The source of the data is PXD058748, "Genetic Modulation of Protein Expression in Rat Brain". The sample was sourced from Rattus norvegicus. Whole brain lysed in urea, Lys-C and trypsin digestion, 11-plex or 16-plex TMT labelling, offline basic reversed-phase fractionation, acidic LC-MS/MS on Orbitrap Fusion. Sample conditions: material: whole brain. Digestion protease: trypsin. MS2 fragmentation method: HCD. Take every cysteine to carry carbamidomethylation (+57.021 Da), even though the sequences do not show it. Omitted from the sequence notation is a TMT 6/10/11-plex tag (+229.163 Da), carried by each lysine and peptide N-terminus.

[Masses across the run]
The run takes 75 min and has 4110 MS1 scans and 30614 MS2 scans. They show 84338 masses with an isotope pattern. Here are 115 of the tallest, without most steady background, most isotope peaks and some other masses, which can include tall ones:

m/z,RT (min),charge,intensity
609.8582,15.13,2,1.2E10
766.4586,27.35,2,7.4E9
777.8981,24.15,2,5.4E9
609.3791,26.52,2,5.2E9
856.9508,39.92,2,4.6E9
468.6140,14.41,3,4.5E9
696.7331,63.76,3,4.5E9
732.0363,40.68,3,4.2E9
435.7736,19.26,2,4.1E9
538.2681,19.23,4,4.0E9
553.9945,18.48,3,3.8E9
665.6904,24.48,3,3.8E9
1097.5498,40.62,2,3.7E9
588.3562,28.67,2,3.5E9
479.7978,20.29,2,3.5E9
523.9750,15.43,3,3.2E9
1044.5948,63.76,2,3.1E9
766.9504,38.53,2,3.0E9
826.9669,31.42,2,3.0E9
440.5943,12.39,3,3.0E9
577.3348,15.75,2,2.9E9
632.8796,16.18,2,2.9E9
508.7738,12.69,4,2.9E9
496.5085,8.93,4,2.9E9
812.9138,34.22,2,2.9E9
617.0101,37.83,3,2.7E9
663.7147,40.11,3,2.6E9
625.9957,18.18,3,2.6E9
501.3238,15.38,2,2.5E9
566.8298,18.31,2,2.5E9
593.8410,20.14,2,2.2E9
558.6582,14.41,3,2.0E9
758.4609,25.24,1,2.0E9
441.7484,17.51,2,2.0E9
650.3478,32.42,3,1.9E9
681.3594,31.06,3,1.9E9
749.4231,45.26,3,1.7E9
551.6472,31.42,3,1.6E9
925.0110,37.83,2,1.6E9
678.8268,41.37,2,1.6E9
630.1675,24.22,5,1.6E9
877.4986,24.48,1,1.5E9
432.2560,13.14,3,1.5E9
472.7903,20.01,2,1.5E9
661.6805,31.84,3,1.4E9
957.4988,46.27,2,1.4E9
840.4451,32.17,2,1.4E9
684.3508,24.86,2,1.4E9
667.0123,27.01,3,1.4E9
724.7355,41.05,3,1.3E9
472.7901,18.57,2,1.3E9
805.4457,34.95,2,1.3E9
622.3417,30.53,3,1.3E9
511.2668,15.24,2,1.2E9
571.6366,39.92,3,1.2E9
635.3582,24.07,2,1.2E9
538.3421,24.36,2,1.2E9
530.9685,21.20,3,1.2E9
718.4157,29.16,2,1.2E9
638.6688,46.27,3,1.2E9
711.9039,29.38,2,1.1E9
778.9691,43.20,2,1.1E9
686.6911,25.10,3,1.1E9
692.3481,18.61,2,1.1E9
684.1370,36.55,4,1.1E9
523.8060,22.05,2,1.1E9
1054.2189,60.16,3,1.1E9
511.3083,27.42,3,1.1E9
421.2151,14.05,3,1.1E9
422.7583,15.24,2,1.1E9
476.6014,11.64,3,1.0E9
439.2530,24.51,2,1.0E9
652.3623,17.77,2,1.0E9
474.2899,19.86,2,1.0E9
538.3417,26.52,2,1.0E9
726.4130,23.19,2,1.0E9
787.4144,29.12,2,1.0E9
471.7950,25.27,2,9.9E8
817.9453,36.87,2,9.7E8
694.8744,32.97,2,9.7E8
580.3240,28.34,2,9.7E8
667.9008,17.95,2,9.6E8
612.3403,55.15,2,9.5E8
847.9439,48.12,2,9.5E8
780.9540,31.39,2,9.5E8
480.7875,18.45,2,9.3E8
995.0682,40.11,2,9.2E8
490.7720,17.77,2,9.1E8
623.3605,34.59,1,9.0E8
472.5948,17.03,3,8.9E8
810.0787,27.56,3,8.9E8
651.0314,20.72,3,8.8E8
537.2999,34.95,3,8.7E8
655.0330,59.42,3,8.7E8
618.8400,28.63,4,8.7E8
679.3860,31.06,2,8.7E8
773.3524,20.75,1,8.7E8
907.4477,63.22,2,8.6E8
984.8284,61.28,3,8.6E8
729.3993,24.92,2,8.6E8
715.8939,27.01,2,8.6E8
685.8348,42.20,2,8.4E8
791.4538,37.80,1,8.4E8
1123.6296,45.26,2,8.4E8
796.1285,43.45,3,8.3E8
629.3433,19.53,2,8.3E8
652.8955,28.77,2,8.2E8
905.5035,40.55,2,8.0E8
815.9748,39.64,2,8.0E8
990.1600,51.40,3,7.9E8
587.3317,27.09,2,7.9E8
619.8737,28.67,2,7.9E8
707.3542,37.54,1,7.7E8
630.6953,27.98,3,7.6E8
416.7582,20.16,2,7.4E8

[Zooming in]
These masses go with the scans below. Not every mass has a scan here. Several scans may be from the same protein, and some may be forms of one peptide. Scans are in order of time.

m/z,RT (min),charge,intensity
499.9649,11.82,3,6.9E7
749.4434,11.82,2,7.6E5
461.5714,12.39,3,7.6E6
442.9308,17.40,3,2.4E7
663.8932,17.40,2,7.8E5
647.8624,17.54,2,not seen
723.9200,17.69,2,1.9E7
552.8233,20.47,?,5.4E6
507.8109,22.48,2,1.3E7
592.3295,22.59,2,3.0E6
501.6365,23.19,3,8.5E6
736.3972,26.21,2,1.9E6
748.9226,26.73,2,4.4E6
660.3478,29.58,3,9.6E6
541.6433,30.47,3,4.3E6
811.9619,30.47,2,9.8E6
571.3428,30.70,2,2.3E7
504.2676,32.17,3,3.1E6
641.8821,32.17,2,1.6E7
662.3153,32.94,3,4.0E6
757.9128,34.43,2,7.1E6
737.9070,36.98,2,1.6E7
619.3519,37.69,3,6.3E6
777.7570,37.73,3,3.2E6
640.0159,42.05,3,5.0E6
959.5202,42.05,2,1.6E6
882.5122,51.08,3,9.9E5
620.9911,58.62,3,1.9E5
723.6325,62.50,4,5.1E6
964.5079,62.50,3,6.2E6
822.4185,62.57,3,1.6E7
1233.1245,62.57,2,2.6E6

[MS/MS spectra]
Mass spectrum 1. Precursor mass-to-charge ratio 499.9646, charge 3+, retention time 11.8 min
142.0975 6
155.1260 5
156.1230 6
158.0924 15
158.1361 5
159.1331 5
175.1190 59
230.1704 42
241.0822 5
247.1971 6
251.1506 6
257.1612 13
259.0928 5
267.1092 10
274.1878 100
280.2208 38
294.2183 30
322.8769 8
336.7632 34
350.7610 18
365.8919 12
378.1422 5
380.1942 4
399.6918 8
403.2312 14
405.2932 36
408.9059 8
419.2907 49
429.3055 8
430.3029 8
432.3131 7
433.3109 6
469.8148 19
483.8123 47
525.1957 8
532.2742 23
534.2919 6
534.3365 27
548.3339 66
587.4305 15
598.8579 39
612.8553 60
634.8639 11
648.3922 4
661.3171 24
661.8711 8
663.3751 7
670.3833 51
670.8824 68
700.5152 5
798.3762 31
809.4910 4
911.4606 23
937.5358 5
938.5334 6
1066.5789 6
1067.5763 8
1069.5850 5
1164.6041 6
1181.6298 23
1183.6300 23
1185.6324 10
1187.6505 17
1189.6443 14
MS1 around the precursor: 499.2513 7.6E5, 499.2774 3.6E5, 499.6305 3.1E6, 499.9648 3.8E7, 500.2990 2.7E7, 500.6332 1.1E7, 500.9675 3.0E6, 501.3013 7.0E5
Best candidate: KIHEEEVR
Posterior probability: 0.99
Protein: Glial fibrillary acidic protein (Gfap, P47819)
Fragment annotation: 158.0924 y1-17, 175.1190 y1, 230.1704 cleaved tag, 241.0822 EE-18 internal, 251.1506 IH internal, 257.1612 y2-17, 259.0928 EE internal, 267.1092 HE internal, 274.1878 y2, 294.2183 b1(2+), 350.7610 b2(2+), 380.1942 IHE internal, 399.6918 y6(2+), 403.2312 y3, 419.2907 b3(2+), 483.8123 b4(2+), 525.1957 HEEE internal, 532.2742 y4, 548.3339 b5(2+), 587.4305 b1, 612.8553 b6(2+), 661.3171 y5, 700.5152 b2, 798.3762 y6, 911.4606 y7

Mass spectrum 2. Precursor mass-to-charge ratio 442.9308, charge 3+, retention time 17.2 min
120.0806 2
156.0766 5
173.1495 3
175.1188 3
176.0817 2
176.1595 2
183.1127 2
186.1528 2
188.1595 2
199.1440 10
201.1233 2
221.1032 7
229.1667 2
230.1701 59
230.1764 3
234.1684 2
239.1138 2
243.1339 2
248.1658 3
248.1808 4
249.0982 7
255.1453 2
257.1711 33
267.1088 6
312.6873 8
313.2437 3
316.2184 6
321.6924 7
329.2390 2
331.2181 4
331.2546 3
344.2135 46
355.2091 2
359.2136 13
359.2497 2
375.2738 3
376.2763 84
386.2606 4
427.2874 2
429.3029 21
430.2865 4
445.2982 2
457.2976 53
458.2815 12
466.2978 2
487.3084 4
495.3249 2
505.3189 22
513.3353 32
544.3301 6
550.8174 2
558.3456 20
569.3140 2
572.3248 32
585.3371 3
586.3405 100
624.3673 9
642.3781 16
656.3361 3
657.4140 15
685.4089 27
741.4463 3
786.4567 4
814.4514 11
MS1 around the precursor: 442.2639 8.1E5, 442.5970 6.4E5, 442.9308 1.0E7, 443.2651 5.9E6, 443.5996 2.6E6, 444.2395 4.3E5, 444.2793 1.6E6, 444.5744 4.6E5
Best candidate: NLEVEHK
Posterior probability: 0.99
Protein: Coiled coil domain containing 88A (Ccdc88a, A0ABK0LW68)
Fragment annotation: 230.1701 cleaved tag, 239.1138 EH-28 internal, 243.1339 LE internal, 249.0982 EH-18 internal, 257.1711 y2(2+), 267.1088 EH internal, 312.6873 y3-18(2+), 316.2184 a1, 321.6924 y3(2+), 344.2135 b1, 359.2497 y1-17, 376.2763 y1, 429.3029 a2, 457.2976 b2, 495.3249 y2-18, 513.3353 y2, 558.3456 a3, 569.3140 b3-17, 586.3405 b3, 624.3673 y3-18, 642.3781 y3, 657.4140 a4, 685.4089 b4, 741.4463 y4, 786.4567 a5, 814.4514 b5

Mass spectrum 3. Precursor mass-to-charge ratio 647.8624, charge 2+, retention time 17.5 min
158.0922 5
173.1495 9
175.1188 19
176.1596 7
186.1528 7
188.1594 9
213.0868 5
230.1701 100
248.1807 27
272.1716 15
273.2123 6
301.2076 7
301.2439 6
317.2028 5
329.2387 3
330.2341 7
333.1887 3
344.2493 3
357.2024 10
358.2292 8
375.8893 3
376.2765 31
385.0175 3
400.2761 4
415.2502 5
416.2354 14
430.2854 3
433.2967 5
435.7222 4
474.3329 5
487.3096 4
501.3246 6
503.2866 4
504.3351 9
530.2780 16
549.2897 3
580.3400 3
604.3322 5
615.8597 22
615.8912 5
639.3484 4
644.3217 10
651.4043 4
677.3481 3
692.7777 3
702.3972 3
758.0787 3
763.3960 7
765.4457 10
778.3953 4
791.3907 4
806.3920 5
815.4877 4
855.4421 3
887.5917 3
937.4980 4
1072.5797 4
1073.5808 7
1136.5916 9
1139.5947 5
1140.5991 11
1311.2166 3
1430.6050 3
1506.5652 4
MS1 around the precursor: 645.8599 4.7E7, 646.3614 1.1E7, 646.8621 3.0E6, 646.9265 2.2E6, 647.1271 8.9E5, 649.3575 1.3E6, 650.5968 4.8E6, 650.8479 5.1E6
Best candidate: QGDNFQK
Posterior probability: 0.99
Protein: FYVE, RhoGEF and PH domain containing 6 (Fgd6, A0A0G2K7L6)
Fragment annotation: 230.1701 cleaved tag, 330.2341 a1, 358.2292 b1, 376.2765 y1, 415.2502 b2, 487.3096 y2-17, 504.3351 y2, 530.2780 b3, 639.3484 precursor-17(2+), 644.3217 b4, 651.4043 y3, 763.3960 a5, 765.4457 y4, 791.3907 b5, 937.4980 y6

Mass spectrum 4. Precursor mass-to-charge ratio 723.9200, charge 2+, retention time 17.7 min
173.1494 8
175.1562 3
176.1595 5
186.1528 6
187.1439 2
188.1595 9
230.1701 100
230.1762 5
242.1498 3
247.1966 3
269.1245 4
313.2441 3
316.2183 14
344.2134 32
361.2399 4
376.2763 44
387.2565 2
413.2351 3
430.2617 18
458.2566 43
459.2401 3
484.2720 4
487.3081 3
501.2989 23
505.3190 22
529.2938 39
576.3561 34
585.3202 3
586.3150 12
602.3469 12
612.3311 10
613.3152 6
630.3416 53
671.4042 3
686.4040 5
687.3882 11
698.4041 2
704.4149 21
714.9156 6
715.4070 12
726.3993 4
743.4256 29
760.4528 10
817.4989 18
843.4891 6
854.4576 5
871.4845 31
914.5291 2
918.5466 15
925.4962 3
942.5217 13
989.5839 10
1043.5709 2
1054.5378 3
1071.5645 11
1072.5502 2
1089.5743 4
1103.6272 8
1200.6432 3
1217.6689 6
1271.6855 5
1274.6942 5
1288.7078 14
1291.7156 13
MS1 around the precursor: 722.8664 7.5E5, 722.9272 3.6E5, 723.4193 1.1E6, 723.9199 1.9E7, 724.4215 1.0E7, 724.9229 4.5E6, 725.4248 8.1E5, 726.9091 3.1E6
Best candidate: NNATLQAEK
Posterior probability: 0.99
Protein: Coiled coil domain containing 88A (Ccdc88a, A0ABK0LW68)
Fragment annotation: 230.1701 cleaved tag, 242.1498 LQ internal, 316.2183 a1, 344.2134 b1, 376.2763 y1, 430.2617 a2, 458.2566 b2, 487.3081 y2-18, 501.2989 a3, 505.3190 y2, 529.2938 b3, 576.3561 y3, 602.3469 a4, 612.3311 b4-18, 613.3152 b4-17, 630.3416 b4, 686.4040 y4-18, 687.3882 y4-17, 704.4149 y4, 714.9156 precursor-18(2+), 715.4070 precursor-17(2+), 726.3993 b5-17, 743.4256 b5, 817.4989 y5, 843.4891 a6, 854.4576 b6-17, 871.4845 b6, 914.5291 a7, 918.5466 y6, 925.4962 b7-17, 942.5217 b7, 989.5839 y7, 1043.5709 a8, 1054.5378 b8-17, 1071.5645 b8, 1103.6272 y8

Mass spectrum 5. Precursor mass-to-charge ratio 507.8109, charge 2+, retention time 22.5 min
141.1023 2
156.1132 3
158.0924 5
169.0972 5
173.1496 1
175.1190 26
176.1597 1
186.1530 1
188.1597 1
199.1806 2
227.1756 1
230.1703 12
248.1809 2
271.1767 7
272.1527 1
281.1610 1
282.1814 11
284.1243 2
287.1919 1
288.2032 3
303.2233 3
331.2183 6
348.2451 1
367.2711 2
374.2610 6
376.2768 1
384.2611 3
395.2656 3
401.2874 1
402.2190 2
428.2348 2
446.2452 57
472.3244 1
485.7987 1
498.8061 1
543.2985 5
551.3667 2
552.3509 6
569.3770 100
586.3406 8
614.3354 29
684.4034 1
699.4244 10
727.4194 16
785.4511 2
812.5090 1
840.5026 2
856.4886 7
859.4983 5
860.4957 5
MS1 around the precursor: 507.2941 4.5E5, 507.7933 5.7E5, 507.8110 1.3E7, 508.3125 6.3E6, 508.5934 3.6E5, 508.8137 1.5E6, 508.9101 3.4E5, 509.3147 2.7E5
Best candidate: TDPALLR
Posterior probability: 0.99
Protein: NAD(+) hydrolase SARM1 (Sarm1, D3ZUM2)
Fragment annotation: 141.1023 PA-28 internal, 158.0924 y1-17, 169.0972 PA internal, 175.1190 y1, 199.1806 LL-28 internal, 227.1756 LL internal, 230.1703 cleaved tag, 271.1767 y2-17, 282.1814 PAL internal, 284.1243 DPA internal, 288.2032 y2, 303.2233 a1, 331.2183 b1, 384.2611 y3-17, 395.2656 PALL internal, 401.2874 y3, 428.2348 b2-18, 446.2452 b2, 472.3244 y4, 498.8061 precursor-18(2+), 543.2985 b3, 552.3509 y5-17, 569.3770 y5, 586.3406 a4, 614.3354 b4, 684.4034 y6, 699.4244 a5, 727.4194 b5, 812.5090 a6, 840.5026 b6

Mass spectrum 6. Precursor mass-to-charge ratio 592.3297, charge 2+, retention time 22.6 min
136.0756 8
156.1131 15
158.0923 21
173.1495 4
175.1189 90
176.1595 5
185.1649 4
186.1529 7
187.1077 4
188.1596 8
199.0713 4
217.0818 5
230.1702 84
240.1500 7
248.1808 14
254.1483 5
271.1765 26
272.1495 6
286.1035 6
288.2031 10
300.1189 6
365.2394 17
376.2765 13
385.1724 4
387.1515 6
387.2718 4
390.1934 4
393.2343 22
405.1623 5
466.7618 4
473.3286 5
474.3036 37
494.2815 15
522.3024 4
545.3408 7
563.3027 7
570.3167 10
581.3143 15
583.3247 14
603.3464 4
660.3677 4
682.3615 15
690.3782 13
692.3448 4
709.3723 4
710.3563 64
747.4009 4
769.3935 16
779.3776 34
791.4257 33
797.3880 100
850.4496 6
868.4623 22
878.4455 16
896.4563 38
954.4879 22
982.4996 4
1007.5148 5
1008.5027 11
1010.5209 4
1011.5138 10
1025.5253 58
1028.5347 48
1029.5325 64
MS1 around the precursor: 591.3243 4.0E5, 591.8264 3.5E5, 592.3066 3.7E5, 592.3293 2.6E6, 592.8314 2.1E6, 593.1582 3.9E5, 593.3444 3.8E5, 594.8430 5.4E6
Best candidate: YTSESVLR
Posterior probability: 0.99
Protein: RNA-binding protein 45 (Rbm45, Q8CFD1)
Fragment annotation: 136.0756 Y immonium, 158.0923 y1-17, 175.1189 y1, 187.1077 SV internal, 199.0713 SE-18 internal, 217.0818 SE internal, 230.1702 cleaved tag, 271.1765 y2-17, 288.2031 y2, 365.2394 a1, 387.2718 y3, 393.2343 b1, 405.1623 TSES internal, 474.3036 y4, 494.2815 b2, 563.3027 b3-18, 581.3143 b3, 583.3247 precursor-18(2+), 603.3464 y5, 682.3615 a4, 690.3782 y6, 692.3448 b4-18, 710.3563 b4, 769.3935 a5, 779.3776 b5-18, 791.4257 y7, 797.3880 b5, 868.4623 a6, 878.4455 b6-18, 896.4563 b6

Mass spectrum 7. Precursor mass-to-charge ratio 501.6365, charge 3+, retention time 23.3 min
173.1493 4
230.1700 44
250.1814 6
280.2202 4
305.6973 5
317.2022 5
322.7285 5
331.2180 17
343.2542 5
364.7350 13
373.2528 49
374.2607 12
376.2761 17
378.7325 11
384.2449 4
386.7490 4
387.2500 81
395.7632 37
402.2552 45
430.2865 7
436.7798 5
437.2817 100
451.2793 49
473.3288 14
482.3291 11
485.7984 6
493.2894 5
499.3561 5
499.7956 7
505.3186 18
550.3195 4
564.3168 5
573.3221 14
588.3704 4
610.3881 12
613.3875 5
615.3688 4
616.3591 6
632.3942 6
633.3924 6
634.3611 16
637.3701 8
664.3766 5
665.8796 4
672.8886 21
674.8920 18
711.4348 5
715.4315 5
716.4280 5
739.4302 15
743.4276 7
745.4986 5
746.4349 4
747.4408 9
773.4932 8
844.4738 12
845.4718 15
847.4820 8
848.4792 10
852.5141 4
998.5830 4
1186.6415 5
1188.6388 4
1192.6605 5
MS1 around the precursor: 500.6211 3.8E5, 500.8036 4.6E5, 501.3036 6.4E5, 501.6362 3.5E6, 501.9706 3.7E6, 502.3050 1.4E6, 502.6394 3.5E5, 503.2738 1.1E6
Best candidate: LRQELEEK
Posterior probability: 0.99
Protein: Coiled coil domain containing 88A (Ccdc88a, A0ABK0LW68)
Fragment annotation: 230.1700 cleaved tag, 250.1814 b2(2+), 305.6973 b3-17(2+), 343.2542 b1, 376.2761 y1, 378.7325 b4(2+), 482.3291 b2-17, 499.3561 b2, 499.7956 b6(2+), 505.3186 y2, 564.3168 b7(2+), 610.3881 b3-17, 634.3611 y3, 739.4302 b4-17, 747.4408 y4, 852.5141 b5-17, 998.5830 b6

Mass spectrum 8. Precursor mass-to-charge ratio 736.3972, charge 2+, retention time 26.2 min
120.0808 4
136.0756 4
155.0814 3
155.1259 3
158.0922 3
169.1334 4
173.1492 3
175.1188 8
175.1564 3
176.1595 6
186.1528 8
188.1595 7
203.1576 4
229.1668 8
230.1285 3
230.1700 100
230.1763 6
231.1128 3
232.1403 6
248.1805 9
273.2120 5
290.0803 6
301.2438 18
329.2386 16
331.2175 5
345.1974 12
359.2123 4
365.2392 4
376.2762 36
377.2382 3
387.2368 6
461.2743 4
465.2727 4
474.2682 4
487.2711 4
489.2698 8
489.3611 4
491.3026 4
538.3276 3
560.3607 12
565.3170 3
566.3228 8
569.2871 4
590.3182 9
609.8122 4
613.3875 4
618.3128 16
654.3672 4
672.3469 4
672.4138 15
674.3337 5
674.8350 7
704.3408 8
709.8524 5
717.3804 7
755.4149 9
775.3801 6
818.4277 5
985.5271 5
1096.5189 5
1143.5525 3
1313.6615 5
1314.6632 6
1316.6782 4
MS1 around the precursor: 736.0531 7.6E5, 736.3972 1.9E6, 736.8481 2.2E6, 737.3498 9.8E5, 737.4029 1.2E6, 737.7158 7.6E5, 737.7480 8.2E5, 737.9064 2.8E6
Best candidate: VCEVTYDK
Posterior probability: 0.99
Protein: Protein tyrosine phosphatase type IVA 3 (Ptp4a3, A0A8I5Y855)
Fragment annotation: 136.0756 Y immonium, 230.1700 cleaved tag, 301.2438 a1, 329.2386 b1, 376.2762 y1, 461.2743 a2, 489.2698 b2, 491.3026 y2, 590.3182 a3, 618.3128 b3, 654.3672 y3, 717.3804 b4, 755.4149 y4, 818.4277 b5, 1096.5189 b7, 1143.5525 y7

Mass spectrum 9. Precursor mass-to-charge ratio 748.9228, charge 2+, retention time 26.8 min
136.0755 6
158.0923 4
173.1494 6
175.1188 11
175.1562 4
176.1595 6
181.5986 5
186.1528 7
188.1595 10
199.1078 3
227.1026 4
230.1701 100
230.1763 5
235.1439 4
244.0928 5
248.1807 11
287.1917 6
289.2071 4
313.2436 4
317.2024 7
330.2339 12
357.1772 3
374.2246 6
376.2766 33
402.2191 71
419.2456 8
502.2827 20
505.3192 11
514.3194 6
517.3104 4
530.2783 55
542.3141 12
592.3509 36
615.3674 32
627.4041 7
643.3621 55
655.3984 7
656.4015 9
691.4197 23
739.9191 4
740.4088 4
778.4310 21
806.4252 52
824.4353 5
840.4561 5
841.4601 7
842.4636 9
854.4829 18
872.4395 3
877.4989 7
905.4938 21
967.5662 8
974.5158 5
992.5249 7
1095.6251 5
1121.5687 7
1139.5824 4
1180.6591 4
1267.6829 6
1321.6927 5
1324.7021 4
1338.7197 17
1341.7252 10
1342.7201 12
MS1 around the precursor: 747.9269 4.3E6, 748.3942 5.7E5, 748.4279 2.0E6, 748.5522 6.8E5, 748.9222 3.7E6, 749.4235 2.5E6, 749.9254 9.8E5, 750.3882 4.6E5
Best candidate: GDQLYVSEK
Posterior probability: 0.99
Protein: Pleckstrin homology domain-containing family O member 1 (Plekho1, Q5BJM5)
Fragment annotation: 136.0755 Y immonium, 230.1701 cleaved tag, 244.0928 DQ internal, 287.1917 b1, 357.1772 DQL internal, 374.2246 a2, 376.2766 y1, 402.2191 b2, 502.2827 a3, 505.3192 y2, 530.2783 b3, 592.3509 y3, 615.3674 a4, 643.3621 b4, 691.4197 y4, 739.9191 precursor-18(2+), 740.4088 precursor-17(2+), 778.4310 a5, 806.4252 b5, 854.4829 y5, 877.4989 a6, 905.4938 b6, 967.5662 y6, 974.5158 b7-18, 992.5249 b7, 1095.6251 y7, 1121.5687 b8
Further peaks fit a co-eluting peptide: SGPALPPEGTLAR, charge 2, m/z 747.93; its peaks: 175.1188 y1, 517.3104 y5, 542.3141 b4, 655.3984 b5, 840.4561 y8

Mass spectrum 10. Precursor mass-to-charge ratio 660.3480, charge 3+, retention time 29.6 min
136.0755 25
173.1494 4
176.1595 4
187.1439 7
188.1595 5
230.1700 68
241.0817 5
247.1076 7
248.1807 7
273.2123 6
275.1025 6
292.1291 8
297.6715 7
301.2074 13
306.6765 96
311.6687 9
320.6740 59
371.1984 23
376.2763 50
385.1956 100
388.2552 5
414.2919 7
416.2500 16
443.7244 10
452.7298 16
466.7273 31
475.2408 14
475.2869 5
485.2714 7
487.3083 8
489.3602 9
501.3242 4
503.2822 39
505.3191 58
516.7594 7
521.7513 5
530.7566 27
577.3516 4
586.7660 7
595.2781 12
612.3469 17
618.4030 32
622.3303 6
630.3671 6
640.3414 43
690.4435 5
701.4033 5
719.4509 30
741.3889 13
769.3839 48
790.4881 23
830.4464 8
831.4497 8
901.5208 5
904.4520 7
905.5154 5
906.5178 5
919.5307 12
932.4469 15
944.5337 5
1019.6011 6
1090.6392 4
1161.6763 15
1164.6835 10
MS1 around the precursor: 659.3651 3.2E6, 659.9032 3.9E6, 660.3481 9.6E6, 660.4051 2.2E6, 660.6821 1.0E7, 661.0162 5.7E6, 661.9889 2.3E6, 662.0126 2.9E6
Best candidate: WSHEYQEATIEK
Posterior probability: 0.99
Protein: NAD(+) hydrolase SARM1 (Sarm1, D3ZUM2)
Fragment annotation: 136.0755 Y immonium, 230.1700 cleaved tag, 292.1291 YQ internal, 311.6687 b3-18(2+), 320.6740 b3(2+), 376.2763 y1, 385.1956 b4(2+), 388.2552 a1, 416.2500 b1, 466.7273 b5(2+), 475.2869 a2, 485.2714 b2-18, 487.3083 y2-18, 503.2822 b2, 505.3191 y2, 521.7513 b6-18(2+), 530.7566 b6(2+), 586.7660 b7-17(2+), 595.2781 b7(2+), 612.3469 a3, 618.4030 y3, 622.3303 b3-18, 640.3414 b3, 719.4509 y4, 741.3889 a4, 769.3839 b4, 790.4881 y5, 901.5208 y6-18, 904.4520 a5, 919.5307 y6, 932.4469 b5
Further peaks fit a co-eluting peptide: ALSEAELK, charge 2, m/z 659.90; its peaks: 414.2919 b2, 489.3602 y2, 501.3242 b3, 630.3671 b4, 701.4033 b5, 830.4464 b6, 905.5154 y6

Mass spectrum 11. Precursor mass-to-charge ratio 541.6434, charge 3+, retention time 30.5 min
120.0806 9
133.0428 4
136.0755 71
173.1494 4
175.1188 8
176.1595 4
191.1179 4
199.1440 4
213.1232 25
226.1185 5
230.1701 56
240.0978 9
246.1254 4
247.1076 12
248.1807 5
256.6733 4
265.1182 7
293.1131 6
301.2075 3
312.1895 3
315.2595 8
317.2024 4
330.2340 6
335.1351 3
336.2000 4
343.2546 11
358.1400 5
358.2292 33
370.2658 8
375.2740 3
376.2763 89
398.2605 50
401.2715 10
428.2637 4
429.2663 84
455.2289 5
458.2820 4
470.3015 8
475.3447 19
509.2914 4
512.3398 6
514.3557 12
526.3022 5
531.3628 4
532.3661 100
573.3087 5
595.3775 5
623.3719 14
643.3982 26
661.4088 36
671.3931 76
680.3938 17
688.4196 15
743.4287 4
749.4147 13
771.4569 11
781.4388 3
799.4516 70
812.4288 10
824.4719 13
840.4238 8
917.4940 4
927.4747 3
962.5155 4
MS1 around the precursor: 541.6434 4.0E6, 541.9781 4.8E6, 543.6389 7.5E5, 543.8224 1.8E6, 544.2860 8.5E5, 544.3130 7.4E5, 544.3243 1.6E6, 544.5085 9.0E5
Best candidate: QALEQYEGVK
Posterior probability: 0.99
Protein: Switching B-cell complex subunit SWAP70 (Swap70, D3ZRE7)
Fragment annotation: 136.0755 Y immonium, 230.1701 cleaved tag, 265.1182 YE-28 internal, 293.1131 YE internal, 330.2340 a1, 358.2292 b1, 376.2763 y1, 401.2715 a2, 429.2663 b2, 475.3447 y2, 514.3557 a3, 532.3661 y3, 643.3982 y4-18, 661.4088 y4, 671.3931 b4, 771.4569 a5, 781.4388 b5-18, 799.4516 b5, 824.4719 y5, 962.5155 b6

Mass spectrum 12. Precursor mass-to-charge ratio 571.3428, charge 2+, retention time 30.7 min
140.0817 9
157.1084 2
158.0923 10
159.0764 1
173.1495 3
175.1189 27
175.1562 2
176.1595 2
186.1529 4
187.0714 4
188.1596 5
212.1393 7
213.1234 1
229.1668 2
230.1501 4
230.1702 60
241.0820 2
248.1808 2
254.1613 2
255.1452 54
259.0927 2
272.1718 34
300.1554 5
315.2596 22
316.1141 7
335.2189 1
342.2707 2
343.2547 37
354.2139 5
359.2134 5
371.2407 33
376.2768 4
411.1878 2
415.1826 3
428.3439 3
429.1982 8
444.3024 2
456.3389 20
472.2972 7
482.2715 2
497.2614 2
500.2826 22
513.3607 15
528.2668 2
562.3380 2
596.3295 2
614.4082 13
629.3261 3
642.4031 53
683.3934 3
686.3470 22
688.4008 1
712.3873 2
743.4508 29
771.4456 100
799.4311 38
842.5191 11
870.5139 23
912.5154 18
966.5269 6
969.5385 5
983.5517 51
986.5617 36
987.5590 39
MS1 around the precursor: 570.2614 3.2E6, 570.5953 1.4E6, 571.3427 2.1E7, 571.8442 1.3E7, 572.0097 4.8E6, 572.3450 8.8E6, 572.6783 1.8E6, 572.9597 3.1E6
Best candidate: LLGEEVPR
Posterior probability: 0.99
Protein: NAD(+) hydrolase SARM1 (Sarm1, D3ZUM2)
Fragment annotation: 157.1084 y1-18, 158.0923 y1-17, 159.0764 GE-28 internal, 175.1189 y1, 187.0714 GE internal, 230.1702 cleaved tag, 241.0820 EE-18 internal, 254.1613 y2-18, 255.1452 y2-17, 259.0927 EE internal, 272.1718 y2, 300.1554 LGE internal, 315.2596 a1, 316.1141 GEE internal, 343.2547 b1, 354.2139 y3-17, 371.2407 y3, 415.1826 GEEV internal, 428.3439 a2, 429.1982 LGEE internal, 456.3389 b2, 482.2715 y4-18, 500.2826 y4, 513.3607 b3, 562.3380 precursor-18(2+), 614.4082 a4, 629.3261 y5, 642.4031 b4, 686.3470 y6, 743.4508 a5, 771.4456 b5, 799.4311 y7, 842.5191 a6, 870.5139 b6

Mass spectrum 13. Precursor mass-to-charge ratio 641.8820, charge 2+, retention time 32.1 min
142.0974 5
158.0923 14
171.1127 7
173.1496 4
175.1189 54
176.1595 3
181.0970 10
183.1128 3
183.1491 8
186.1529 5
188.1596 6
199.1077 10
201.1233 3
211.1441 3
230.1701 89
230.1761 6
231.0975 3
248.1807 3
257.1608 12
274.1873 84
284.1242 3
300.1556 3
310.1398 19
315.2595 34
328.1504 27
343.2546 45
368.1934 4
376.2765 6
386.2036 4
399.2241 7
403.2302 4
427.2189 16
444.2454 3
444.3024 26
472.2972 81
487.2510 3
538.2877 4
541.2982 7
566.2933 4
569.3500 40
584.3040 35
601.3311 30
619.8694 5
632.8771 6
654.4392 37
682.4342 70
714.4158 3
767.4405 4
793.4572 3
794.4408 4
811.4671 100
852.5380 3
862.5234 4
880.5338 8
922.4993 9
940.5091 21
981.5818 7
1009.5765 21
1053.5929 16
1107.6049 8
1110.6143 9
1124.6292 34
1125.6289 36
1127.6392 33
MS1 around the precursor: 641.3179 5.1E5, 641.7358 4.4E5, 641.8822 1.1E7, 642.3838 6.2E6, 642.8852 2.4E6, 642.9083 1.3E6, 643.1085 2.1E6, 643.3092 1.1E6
Best candidate: LEPIPTEVR
Posterior probability: 0.99
Protein: P-type phospholipid transporter (Abca1, A0A8I5ZLK5)
Fragment annotation: 158.0923 y1-17, 171.1127 PT-28 internal, 175.1189 y1, 181.0970 PT-18 internal, 183.1491 PI-28 internal, 199.1077 PT internal, 211.1441 PI internal, 230.1701 cleaved tag, 231.0975 TE internal, 257.1608 y2-17, 274.1873 y2, 310.1398 PTE-18 internal, 315.2595 a1, 328.1504 PTE internal, 343.2546 b1, 386.2036 y3-17, 403.2302 y3, 427.2189 PTEV internal, 444.3024 a2, 472.2972 b2, 487.2510 y4-17, 538.2877 PIPTE internal, 569.3500 b3, 584.3040 y5-17, 601.3311 y5, 632.8771 precursor-18(2+), 654.4392 a4, 682.4342 b4, 714.4158 y6, 793.4572 y7-18, 794.4408 y7-17, 811.4671 y7, 852.5380 a6, 862.5234 b6-18, 880.5338 b6, 922.4993 y8-18, 940.5091 y8, 981.5818 a7, 1009.5765 b7

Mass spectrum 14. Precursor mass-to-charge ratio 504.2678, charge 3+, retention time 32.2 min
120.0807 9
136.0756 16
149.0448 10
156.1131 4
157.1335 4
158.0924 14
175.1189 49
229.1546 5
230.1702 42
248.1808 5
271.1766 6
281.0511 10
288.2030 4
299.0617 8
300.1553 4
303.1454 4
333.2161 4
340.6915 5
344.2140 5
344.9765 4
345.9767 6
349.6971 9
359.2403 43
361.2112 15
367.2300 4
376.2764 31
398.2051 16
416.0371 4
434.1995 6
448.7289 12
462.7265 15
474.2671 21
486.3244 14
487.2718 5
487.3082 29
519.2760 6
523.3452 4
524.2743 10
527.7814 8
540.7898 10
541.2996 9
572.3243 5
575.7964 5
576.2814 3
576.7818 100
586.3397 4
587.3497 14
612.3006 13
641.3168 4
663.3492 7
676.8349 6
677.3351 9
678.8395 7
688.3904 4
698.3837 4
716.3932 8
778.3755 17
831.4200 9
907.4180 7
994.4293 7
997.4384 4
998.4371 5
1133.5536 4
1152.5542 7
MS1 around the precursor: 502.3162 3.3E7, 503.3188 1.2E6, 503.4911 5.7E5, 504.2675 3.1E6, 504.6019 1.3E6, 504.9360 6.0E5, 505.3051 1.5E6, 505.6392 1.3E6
Best candidate: MYRDELDALR
Posterior probability: 0.99
Protein: Coiled coil domain containing 88A (Ccdc88a, A0ABK0LW68)
Fragment annotation: 136.0756 Y immonium, 158.0924 y1-17, 175.1189 y1, 230.1702 cleaved tag, 271.1766 y2-17, 288.2030 y2, 300.1553 LDA internal, 333.2161 a1, 340.6915 b3(2+), 349.6971 y6-18(2+), 359.2403 y3, 361.2112 b1, 398.2051 b4(2+), 462.7265 b5(2+), 474.2671 y4, 524.2743 b2, 575.7964 y9(2+), 576.7818 b7(2+), 587.3497 y5, 612.3006 b8(2+), 663.3492 b3-17, 698.3837 y6-18, 716.3932 y6, 778.3755 b4-17, 831.4200 y7, 907.4180 b5-17, 1133.5536 y9-17, 1152.5542 b7

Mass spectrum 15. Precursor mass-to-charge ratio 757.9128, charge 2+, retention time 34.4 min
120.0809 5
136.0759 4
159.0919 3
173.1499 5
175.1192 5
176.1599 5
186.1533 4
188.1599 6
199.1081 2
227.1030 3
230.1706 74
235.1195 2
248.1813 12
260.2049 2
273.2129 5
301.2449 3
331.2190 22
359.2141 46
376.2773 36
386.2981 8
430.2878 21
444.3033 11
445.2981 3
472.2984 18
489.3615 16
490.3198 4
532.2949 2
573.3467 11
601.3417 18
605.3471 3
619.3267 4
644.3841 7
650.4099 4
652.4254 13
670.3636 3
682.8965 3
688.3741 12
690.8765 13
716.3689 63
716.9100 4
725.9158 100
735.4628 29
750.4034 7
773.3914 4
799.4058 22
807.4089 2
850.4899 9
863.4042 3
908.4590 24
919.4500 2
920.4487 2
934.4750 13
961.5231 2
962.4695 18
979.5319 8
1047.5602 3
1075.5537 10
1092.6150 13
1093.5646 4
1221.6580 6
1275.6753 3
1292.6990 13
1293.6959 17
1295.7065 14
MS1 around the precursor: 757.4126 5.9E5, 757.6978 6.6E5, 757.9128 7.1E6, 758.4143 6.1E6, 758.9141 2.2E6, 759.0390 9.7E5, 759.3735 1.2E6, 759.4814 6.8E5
Best candidate: ELEDM(ox)YLK
Posterior probability: 0.99
Protein: Switching B-cell complex subunit SWAP70 (Swap70, D3ZRE7)
Fragment annotation: 136.0759 Y immonium, 230.1706 cleaved tag, 331.2190 a1, 359.2141 b1, 376.2773 y1, 444.3033 a2, 472.2984 b2, 489.3615 y2, 573.3467 a3, 601.3417 b3, 652.4254 y3, 688.3741 a4, 716.3689 b4, 725.9158 precursor-64(2+), 735.4628 y4-64, 799.4058 b5-64, 850.4899 y5-64, 863.4042 b5, 962.4695 b6-64, 979.5319 y6-64, 1075.5537 b7-64, 1092.6150 y7-64

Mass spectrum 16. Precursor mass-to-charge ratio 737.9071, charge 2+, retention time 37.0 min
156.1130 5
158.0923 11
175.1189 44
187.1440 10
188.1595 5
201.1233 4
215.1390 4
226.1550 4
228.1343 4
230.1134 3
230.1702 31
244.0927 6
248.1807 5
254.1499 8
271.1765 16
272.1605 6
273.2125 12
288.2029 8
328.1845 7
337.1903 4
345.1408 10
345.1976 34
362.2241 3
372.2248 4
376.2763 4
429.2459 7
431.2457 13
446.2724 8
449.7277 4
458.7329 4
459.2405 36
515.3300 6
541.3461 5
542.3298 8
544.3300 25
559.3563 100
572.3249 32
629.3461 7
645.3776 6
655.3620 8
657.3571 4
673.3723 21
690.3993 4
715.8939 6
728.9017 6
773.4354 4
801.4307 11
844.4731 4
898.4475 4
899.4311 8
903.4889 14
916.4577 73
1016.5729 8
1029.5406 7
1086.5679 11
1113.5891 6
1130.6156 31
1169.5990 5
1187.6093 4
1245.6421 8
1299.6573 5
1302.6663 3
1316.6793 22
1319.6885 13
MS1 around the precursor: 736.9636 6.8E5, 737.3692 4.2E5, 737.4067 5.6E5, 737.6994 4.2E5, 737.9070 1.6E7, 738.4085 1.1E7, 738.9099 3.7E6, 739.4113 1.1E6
Best candidate: DNLTQDLGTLR
Posterior probability: 0.99
Protein: Glial fibrillary acidic protein (Gfap, P47819)
Fragment annotation: 158.0923 y1-17, 175.1189 y1, 187.1440 LT-28 internal, 215.1390 LT internal, 228.1343 NL internal, 230.1134 TQ internal, 230.1702 cleaved tag, 244.0927 QD internal, 254.1499 LGT-18 internal, 271.1765 y2-17, 272.1605 LGT internal, 288.2029 y2, 345.1408 TQD internal, 345.1976 b1, 372.2248 y3-17, 429.2459 y4-17, 431.2457 a2, 446.2724 y4, 459.2405 b2, 541.3461 y5-18, 542.3298 y5-17, 544.3300 a3, 559.3563 y5, 572.3249 b3, 645.3776 a4, 655.3620 b4-18, 657.3571 y6-17, 673.3723 b4, 728.9017 precursor-18(2+), 773.4354 a5, 801.4307 b5, 898.4475 b6-18, 899.4311 b6-17, 903.4889 y8, 916.4577 b6, 1016.5729 y9, 1029.5406 b7, 1086.5679 b8, 1113.5891 y10-17, 1130.6156 y10, 1169.5990 b9-18, 1187.6093 b9

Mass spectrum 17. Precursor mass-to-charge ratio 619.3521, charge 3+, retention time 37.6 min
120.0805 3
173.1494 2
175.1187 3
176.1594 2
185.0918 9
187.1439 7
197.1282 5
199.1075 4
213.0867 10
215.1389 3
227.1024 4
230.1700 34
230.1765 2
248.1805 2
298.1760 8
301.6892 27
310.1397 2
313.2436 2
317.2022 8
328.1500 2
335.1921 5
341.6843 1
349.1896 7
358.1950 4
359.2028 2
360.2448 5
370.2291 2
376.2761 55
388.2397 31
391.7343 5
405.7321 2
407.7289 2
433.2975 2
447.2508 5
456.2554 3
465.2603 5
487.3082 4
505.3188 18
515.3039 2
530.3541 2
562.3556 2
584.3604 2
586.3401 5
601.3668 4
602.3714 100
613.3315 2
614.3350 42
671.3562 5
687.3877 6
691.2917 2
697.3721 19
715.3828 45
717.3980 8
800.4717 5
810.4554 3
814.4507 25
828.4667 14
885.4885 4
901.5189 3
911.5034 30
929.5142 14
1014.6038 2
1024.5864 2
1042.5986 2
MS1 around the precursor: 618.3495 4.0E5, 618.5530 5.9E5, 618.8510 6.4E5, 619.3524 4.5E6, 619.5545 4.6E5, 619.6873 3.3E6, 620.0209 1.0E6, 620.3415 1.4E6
Best candidate: SAPETLTLPDPEK
Posterior probability: 0.99
Protein: Phosphatidylinositol transfer protein, cytoplasmic 1 (Pitpnc1, A0A8I6A182)
Fragment annotation: 185.0918 PD-28 internal, 187.1439 TL-28 internal, 197.1282 TL-18 internal, 199.1075 PE-28 internal, 213.0867 PD internal, 215.1389 TL internal, 227.1024 PE internal, 230.1700 cleaved tag, 301.6892 y3(2+), 310.1397 PDP internal, 317.2022 b1, 328.1500 PET internal, 359.2028 y4(2+), 360.2448 a2, 370.2291 b2-18, 376.2761 y1, 388.2397 b2, 407.7289 y5(2+), 487.3082 y2-18, 505.3188 y2, 584.3604 y3-18, 586.3401 a4, 602.3714 y3, 614.3350 b4, 687.3877 a5, 697.3721 b5-18, 715.3828 b5, 717.3980 y4, 800.4717 a6, 810.4554 b6-18, 814.4507 y5, 828.4667 b6, 901.5189 a7, 911.5034 b7-18, 929.5142 b7, 1014.6038 a8, 1024.5864 b8-18, 1042.5986 b8

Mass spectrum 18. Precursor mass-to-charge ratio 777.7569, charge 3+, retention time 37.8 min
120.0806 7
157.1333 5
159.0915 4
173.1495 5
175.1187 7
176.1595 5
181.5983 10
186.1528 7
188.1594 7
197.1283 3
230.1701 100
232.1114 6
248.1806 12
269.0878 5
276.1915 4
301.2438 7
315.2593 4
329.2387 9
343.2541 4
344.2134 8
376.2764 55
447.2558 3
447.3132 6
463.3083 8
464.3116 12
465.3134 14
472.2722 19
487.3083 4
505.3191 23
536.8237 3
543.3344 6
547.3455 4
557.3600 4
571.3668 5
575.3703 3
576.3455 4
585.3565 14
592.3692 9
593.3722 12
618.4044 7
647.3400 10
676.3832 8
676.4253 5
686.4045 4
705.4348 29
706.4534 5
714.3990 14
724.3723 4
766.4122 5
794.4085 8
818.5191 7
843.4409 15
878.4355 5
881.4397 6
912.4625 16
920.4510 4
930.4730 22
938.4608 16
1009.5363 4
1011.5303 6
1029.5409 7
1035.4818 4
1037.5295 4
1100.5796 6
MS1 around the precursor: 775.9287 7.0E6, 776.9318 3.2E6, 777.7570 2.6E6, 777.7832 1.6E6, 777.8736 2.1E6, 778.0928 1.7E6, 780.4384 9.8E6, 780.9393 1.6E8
Best candidate: NQLEESVAGNNQISLEK
Posterior probability: 0.99
Protein: Thyroid hormone receptor interactor 11 (Trip11, A0A8I5ZKA2)
Fragment annotation: 230.1701 cleaved tag, 344.2134 b1, 376.2764 y1, 472.2722 b2, 487.3083 y2-18, 505.3191 y2, 557.3600 a3, 585.3565 b3, 618.4044 y3, 686.4045 a4, 705.4348 y4, 714.3990 b4, 818.5191 y5, 843.4409 b5, 912.4625 b6-18, 930.4730 b6, 1011.5303 b7-18, 1029.5409 b7, 1100.5796 b8

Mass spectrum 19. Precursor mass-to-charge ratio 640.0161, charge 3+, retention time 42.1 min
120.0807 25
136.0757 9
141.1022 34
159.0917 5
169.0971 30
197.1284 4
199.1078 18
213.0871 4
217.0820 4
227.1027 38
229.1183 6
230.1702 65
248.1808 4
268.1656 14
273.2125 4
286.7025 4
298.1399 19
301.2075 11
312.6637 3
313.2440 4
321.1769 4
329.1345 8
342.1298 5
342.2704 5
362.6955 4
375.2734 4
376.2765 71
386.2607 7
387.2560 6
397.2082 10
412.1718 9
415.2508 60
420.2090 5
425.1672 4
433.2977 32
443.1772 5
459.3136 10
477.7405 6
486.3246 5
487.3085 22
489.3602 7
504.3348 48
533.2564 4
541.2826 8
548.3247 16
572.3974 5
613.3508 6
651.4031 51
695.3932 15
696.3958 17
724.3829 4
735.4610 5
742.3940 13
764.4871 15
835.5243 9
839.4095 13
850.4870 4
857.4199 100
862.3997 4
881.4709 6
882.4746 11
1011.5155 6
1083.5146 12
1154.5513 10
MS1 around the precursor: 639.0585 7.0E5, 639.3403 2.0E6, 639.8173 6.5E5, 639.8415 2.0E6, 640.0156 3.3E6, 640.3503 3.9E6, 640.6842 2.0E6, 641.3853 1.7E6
Best candidate: ANPETDPEALFQK
Posterior probability: 0.99
Protein: SAGA-associated factor 29 (Sgf29, P0C606)
Fragment annotation: 120.0807 F immonium, 199.1078 PE-28 internal, 213.0871 DP internal, 217.0820 TD internal, 227.1027 PE internal, 230.1702 cleaved tag, 273.2125 a1, 298.1399 PEA internal, 301.2075 b1, 342.1298 DPE internal, 376.2765 y1, 387.2560 a2, 415.2508 b2, 443.1772 PETD internal, 486.3246 y2-18, 487.3085 y2-17, 504.3348 y2, 651.4031 y3, 724.3829 b5-18, 742.3940 b5, 764.4871 y4, 835.5243 y5, 839.4095 b6-18, 857.4199 b6, 1083.5146 b8, 1154.5513 b9

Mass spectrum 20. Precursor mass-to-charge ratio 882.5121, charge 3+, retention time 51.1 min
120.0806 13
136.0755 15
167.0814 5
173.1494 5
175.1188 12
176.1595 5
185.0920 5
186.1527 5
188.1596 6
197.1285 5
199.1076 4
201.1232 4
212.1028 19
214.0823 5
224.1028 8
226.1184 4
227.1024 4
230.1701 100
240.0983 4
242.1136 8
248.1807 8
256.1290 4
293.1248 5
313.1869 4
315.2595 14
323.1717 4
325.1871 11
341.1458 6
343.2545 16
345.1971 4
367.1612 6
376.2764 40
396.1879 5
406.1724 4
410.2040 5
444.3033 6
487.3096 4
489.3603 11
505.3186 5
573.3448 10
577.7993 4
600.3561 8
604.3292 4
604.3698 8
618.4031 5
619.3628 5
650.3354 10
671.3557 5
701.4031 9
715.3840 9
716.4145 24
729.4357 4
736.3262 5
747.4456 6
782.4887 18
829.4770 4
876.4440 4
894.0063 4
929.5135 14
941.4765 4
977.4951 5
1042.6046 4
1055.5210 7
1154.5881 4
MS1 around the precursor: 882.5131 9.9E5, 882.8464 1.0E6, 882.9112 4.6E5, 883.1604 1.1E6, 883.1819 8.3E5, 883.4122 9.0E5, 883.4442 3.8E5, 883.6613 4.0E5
Best candidate: LTEQLDLKEEQIEELK
Posterior probability: 0.99
Protein: Thyroid hormone receptor interactor 11 (Trip11, A0A8I5ZKA2)
Fragment annotation: 230.1701 cleaved tag, 315.2595 a1, 343.2545 b1, 376.2764 y1, 444.3033 b2, 489.3603 y2, 573.3448 b3, 618.4031 y3, 701.4031 b4, 729.4357 y4-18, 747.4456 y4, 829.4770 b10(2+), 929.5135 b6, 1042.6046 b7

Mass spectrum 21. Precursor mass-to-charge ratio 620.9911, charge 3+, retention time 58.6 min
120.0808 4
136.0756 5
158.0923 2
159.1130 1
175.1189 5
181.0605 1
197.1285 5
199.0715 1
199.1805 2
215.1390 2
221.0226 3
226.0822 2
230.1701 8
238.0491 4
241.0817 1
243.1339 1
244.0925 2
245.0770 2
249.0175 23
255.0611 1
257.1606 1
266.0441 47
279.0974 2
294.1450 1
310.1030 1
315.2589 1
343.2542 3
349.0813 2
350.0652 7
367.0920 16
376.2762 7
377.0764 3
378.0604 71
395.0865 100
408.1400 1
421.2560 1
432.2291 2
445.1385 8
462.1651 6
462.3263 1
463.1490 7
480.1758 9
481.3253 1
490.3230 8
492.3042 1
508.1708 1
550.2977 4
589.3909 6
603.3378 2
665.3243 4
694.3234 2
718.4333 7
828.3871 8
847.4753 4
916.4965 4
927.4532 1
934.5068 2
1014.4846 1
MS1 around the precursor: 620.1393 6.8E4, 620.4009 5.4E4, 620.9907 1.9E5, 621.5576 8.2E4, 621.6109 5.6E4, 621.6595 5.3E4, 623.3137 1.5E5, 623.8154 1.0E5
Best candidate: IFVEESVYDEFVR
Posterior probability: 0.99
Protein: Aldehyde dehydrogenase 1A1 (Aldh1a1, P51647)
Fragment annotation: 120.0808 F immonium, 136.0756 Y immonium, 158.0923 y1-17, 175.1189 y1, 230.1701 cleaved tag, 257.1606 y2-17, 315.2589 a1, 343.2542 b1, 421.2560 y3, 462.3263 a2, 490.3230 b2, 550.2977 y4, 589.3909 b3, 665.3243 y5, 718.4333 b4, 828.3871 y6, 847.4753 b5, 916.4965 b6-18, 927.4532 y7, 934.5068 b6, 1014.4846 y8

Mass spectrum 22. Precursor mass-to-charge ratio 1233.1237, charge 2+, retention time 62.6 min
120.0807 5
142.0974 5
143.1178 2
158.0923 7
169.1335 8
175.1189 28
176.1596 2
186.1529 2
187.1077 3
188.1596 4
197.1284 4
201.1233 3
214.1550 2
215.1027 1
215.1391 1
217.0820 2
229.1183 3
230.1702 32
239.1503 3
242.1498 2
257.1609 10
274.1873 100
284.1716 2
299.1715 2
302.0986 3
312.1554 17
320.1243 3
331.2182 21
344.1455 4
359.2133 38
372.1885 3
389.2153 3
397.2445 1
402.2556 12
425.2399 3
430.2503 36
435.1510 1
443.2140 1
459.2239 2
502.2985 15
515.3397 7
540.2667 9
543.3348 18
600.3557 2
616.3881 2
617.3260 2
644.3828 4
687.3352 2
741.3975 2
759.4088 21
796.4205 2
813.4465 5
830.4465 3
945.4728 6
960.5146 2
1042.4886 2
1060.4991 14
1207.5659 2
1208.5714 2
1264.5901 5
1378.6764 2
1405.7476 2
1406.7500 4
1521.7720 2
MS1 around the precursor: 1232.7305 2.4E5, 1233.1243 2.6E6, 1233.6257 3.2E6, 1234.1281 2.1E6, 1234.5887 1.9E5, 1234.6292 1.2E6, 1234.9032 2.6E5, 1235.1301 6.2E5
Best candidate: EALTDADDFGLQFPVDLDVR
Posterior probability: 0.99
Protein: Phospholipid scramblase 3 (Plscr3, Q6QBQ4)
Fragment annotation: 120.0807 F immonium, 158.0923 y1-17, 169.1335 PV-28 internal, 175.1189 y1, 187.1077 VD-28 internal, 197.1284 PV internal, 201.1233 DL-28 internal, 214.1550 LQ-28 internal, 215.1027 VD internal, 215.1391 LT internal, 217.0820 TD internal, 229.1183 DL internal, 230.1702 cleaved tag, 242.1498 LQ internal, 257.1609 y2-17, 274.1873 y2, 299.1715 GLQ internal, 302.0986 DAD internal, 312.1554 PVD internal, 320.1243 DFG internal, 331.2182 a1, 344.1455 DLD internal, 359.2133 b1, 372.1885 y3-17, 389.2153 y3, 402.2556 a2, 425.2399 PVDL internal, 430.2503 b2, 435.1510 DDFG internal, 443.2140 VDLD internal, 459.2239 FPVD internal, 502.2985 y4, 515.3397 a3, 540.2667 PVDLD internal, 543.3348 b3, 616.3881 a4, 617.3260 y5, 644.3828 b4, 741.3975 b5-18, 759.4088 b5, 796.4205 y7-17, 813.4465 y7, 830.4465 b6, 945.4728 b7, 960.5146 y8, 1042.4886 b8-18, 1060.4991 b8, 1207.5659 b9, 1208.5714 b9 M+1, 1264.5901 b10, 1405.7476 y12, 1406.7500 y12 M+1

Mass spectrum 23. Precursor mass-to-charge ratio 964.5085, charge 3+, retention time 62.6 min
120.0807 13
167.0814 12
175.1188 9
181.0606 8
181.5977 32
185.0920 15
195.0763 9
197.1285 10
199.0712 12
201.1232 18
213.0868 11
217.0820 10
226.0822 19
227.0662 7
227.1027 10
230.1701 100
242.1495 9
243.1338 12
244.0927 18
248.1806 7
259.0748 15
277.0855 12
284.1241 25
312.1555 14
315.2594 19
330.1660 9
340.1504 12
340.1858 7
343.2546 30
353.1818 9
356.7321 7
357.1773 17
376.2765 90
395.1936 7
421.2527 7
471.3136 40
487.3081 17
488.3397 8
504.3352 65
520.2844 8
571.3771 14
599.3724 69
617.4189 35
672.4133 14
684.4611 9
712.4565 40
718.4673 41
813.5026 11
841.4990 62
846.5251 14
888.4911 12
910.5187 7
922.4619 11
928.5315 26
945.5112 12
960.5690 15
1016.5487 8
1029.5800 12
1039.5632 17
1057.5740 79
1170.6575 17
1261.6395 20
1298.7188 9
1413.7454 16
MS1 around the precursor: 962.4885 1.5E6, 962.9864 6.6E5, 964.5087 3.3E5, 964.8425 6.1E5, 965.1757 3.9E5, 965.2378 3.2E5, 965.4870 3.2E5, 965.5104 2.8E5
Best candidate: IQQLESELQDLEM(ox)ENQTLQK
Posterior probability: 0.99
Protein: Coiled coil domain containing 88A (Ccdc88a, A0ABK0LW68)
Fragment annotation: 199.0712 ES-18 internal, 217.0820 ES internal, 230.1701 cleaved tag, 242.1495 QL internal, 243.1338 LE internal, 244.0927 QD internal, 259.0748 EM(ox)-18 internal, 277.0855 EM(ox) internal, 312.1555 LES-18 internal, 315.2594 a1, 330.1660 LES internal, 343.2546 b1, 357.1773 LQD internal, 376.2765 y1, 471.3136 b2, 487.3081 y2-17, 504.3352 y2, 571.3771 a3, 599.3724 b3, 617.4189 y3, 684.4611 a4, 712.4565 b4, 718.4673 y4, 813.5026 a5, 841.4990 b5, 846.5251 y5, 910.5187 b6-18, 928.5315 b6, 960.5690 y6, 1029.5800 a7, 1039.5632 b7-18, 1057.5740 b7, 1170.6575 b8, 1298.7188 b9, 1413.7454 b10

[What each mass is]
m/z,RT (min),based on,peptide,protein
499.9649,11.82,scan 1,KIHEEEVR,Gfap
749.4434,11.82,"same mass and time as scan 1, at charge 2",KIHEEEVR,Gfap
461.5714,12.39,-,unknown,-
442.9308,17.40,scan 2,NLEVEHK,Ccdc88a
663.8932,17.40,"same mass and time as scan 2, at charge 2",NLEVEHK,Ccdc88a
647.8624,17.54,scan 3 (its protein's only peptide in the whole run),QGDNFQK,Fgd6 (rests on one peptide)
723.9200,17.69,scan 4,NNATLQAEK,Ccdc88a
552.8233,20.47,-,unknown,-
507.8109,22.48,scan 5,TDPALLR,Sarm1
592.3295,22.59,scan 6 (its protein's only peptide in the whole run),YTSESVLR,Rbm45 (rests on one peptide)
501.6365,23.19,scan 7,LRQELEEK,Ccdc88a
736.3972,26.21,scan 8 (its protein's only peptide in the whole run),VCEVTYDK,Ptp4a3 (rests on one peptide)
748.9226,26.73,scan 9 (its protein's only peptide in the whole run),GDQLYVSEK,Plekho1 (rests on one peptide)
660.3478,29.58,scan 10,WSHEYQEATIEK,Sarm1
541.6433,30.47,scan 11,QALEQYEGVK,Swap70
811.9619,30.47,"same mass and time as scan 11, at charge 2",QALEQYEGVK,Swap70
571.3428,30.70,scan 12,LLGEEVPR,Sarm1
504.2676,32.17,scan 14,MYRDELDALR,Ccdc88a
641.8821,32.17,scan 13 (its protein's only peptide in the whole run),LEPIPTEVR,Abca1 (rests on one peptide)
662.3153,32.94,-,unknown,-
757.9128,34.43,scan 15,ELEDM(ox)YLK,Swap70
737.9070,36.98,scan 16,DNLTQDLGTLR,Gfap
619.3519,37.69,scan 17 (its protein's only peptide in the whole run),SAPETLTLPDPEK,Pitpnc1 (rests on one peptide)
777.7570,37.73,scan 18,NQLEESVAGNNQISLEK,Trip11
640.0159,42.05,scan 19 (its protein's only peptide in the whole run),ANPETDPEALFQK,Sgf29 (rests on one peptide)
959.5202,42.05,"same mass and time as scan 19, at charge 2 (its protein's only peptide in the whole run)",ANPETDPEALFQK,Sgf29 (rests on one peptide)
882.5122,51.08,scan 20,LTEQLDLKEEQIEELK,Trip11
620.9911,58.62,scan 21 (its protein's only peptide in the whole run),IFVEESVYDEFVR,Aldh1a1 (rests on one peptide)
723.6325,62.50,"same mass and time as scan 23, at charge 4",IQQLESELQDLEM(ox)ENQTLQK,Ccdc88a
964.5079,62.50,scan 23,IQQLESELQDLEM(ox)ENQTLQK,Ccdc88a
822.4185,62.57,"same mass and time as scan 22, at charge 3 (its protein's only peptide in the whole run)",EALTDADDFGLQFPVDLDVR,Plscr3 (rests on one peptide)
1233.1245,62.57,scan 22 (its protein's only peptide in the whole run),EALTDADDFGLQFPVDLDVR,Plscr3 (rests on one peptide)

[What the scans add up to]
- Scans 1 and 16: 2 peptides of Glial fibrillary acidic protein (Gfap, P47819). These scans cover residues 140-150 and 200-207 of its 430 residues.
- Scans 2, 4, 7, 14 and 23: 5 peptides of Coiled coil domain containing 88A (Ccdc88a, A0ABK0LW68). These scans cover residues 263-270, 307-316, 779-798, 1054-1062 and 1190-1196 of its 2016 residues.
- Scans 5, 10 and 12: 3 peptides of NAD(+) hydrolase SARM1 (Sarm1, D3ZUM2). These scans cover residues 218-224, 396-403 and 683-694 of its 724 residues.
- Scans 11 and 15: 2 peptides of Switching B-cell complex subunit SWAP70 (Swap70, D3ZRE7). These scans cover residues 457-464 and 548-557 of its 621 residues.
- Scans 18 and 20: 2 peptides of Thyroid hormone receptor interactor 11 (Trip11, A0A8I5ZKA2). These scans cover residues 654-670 and 1696-1711 of its 1914 residues.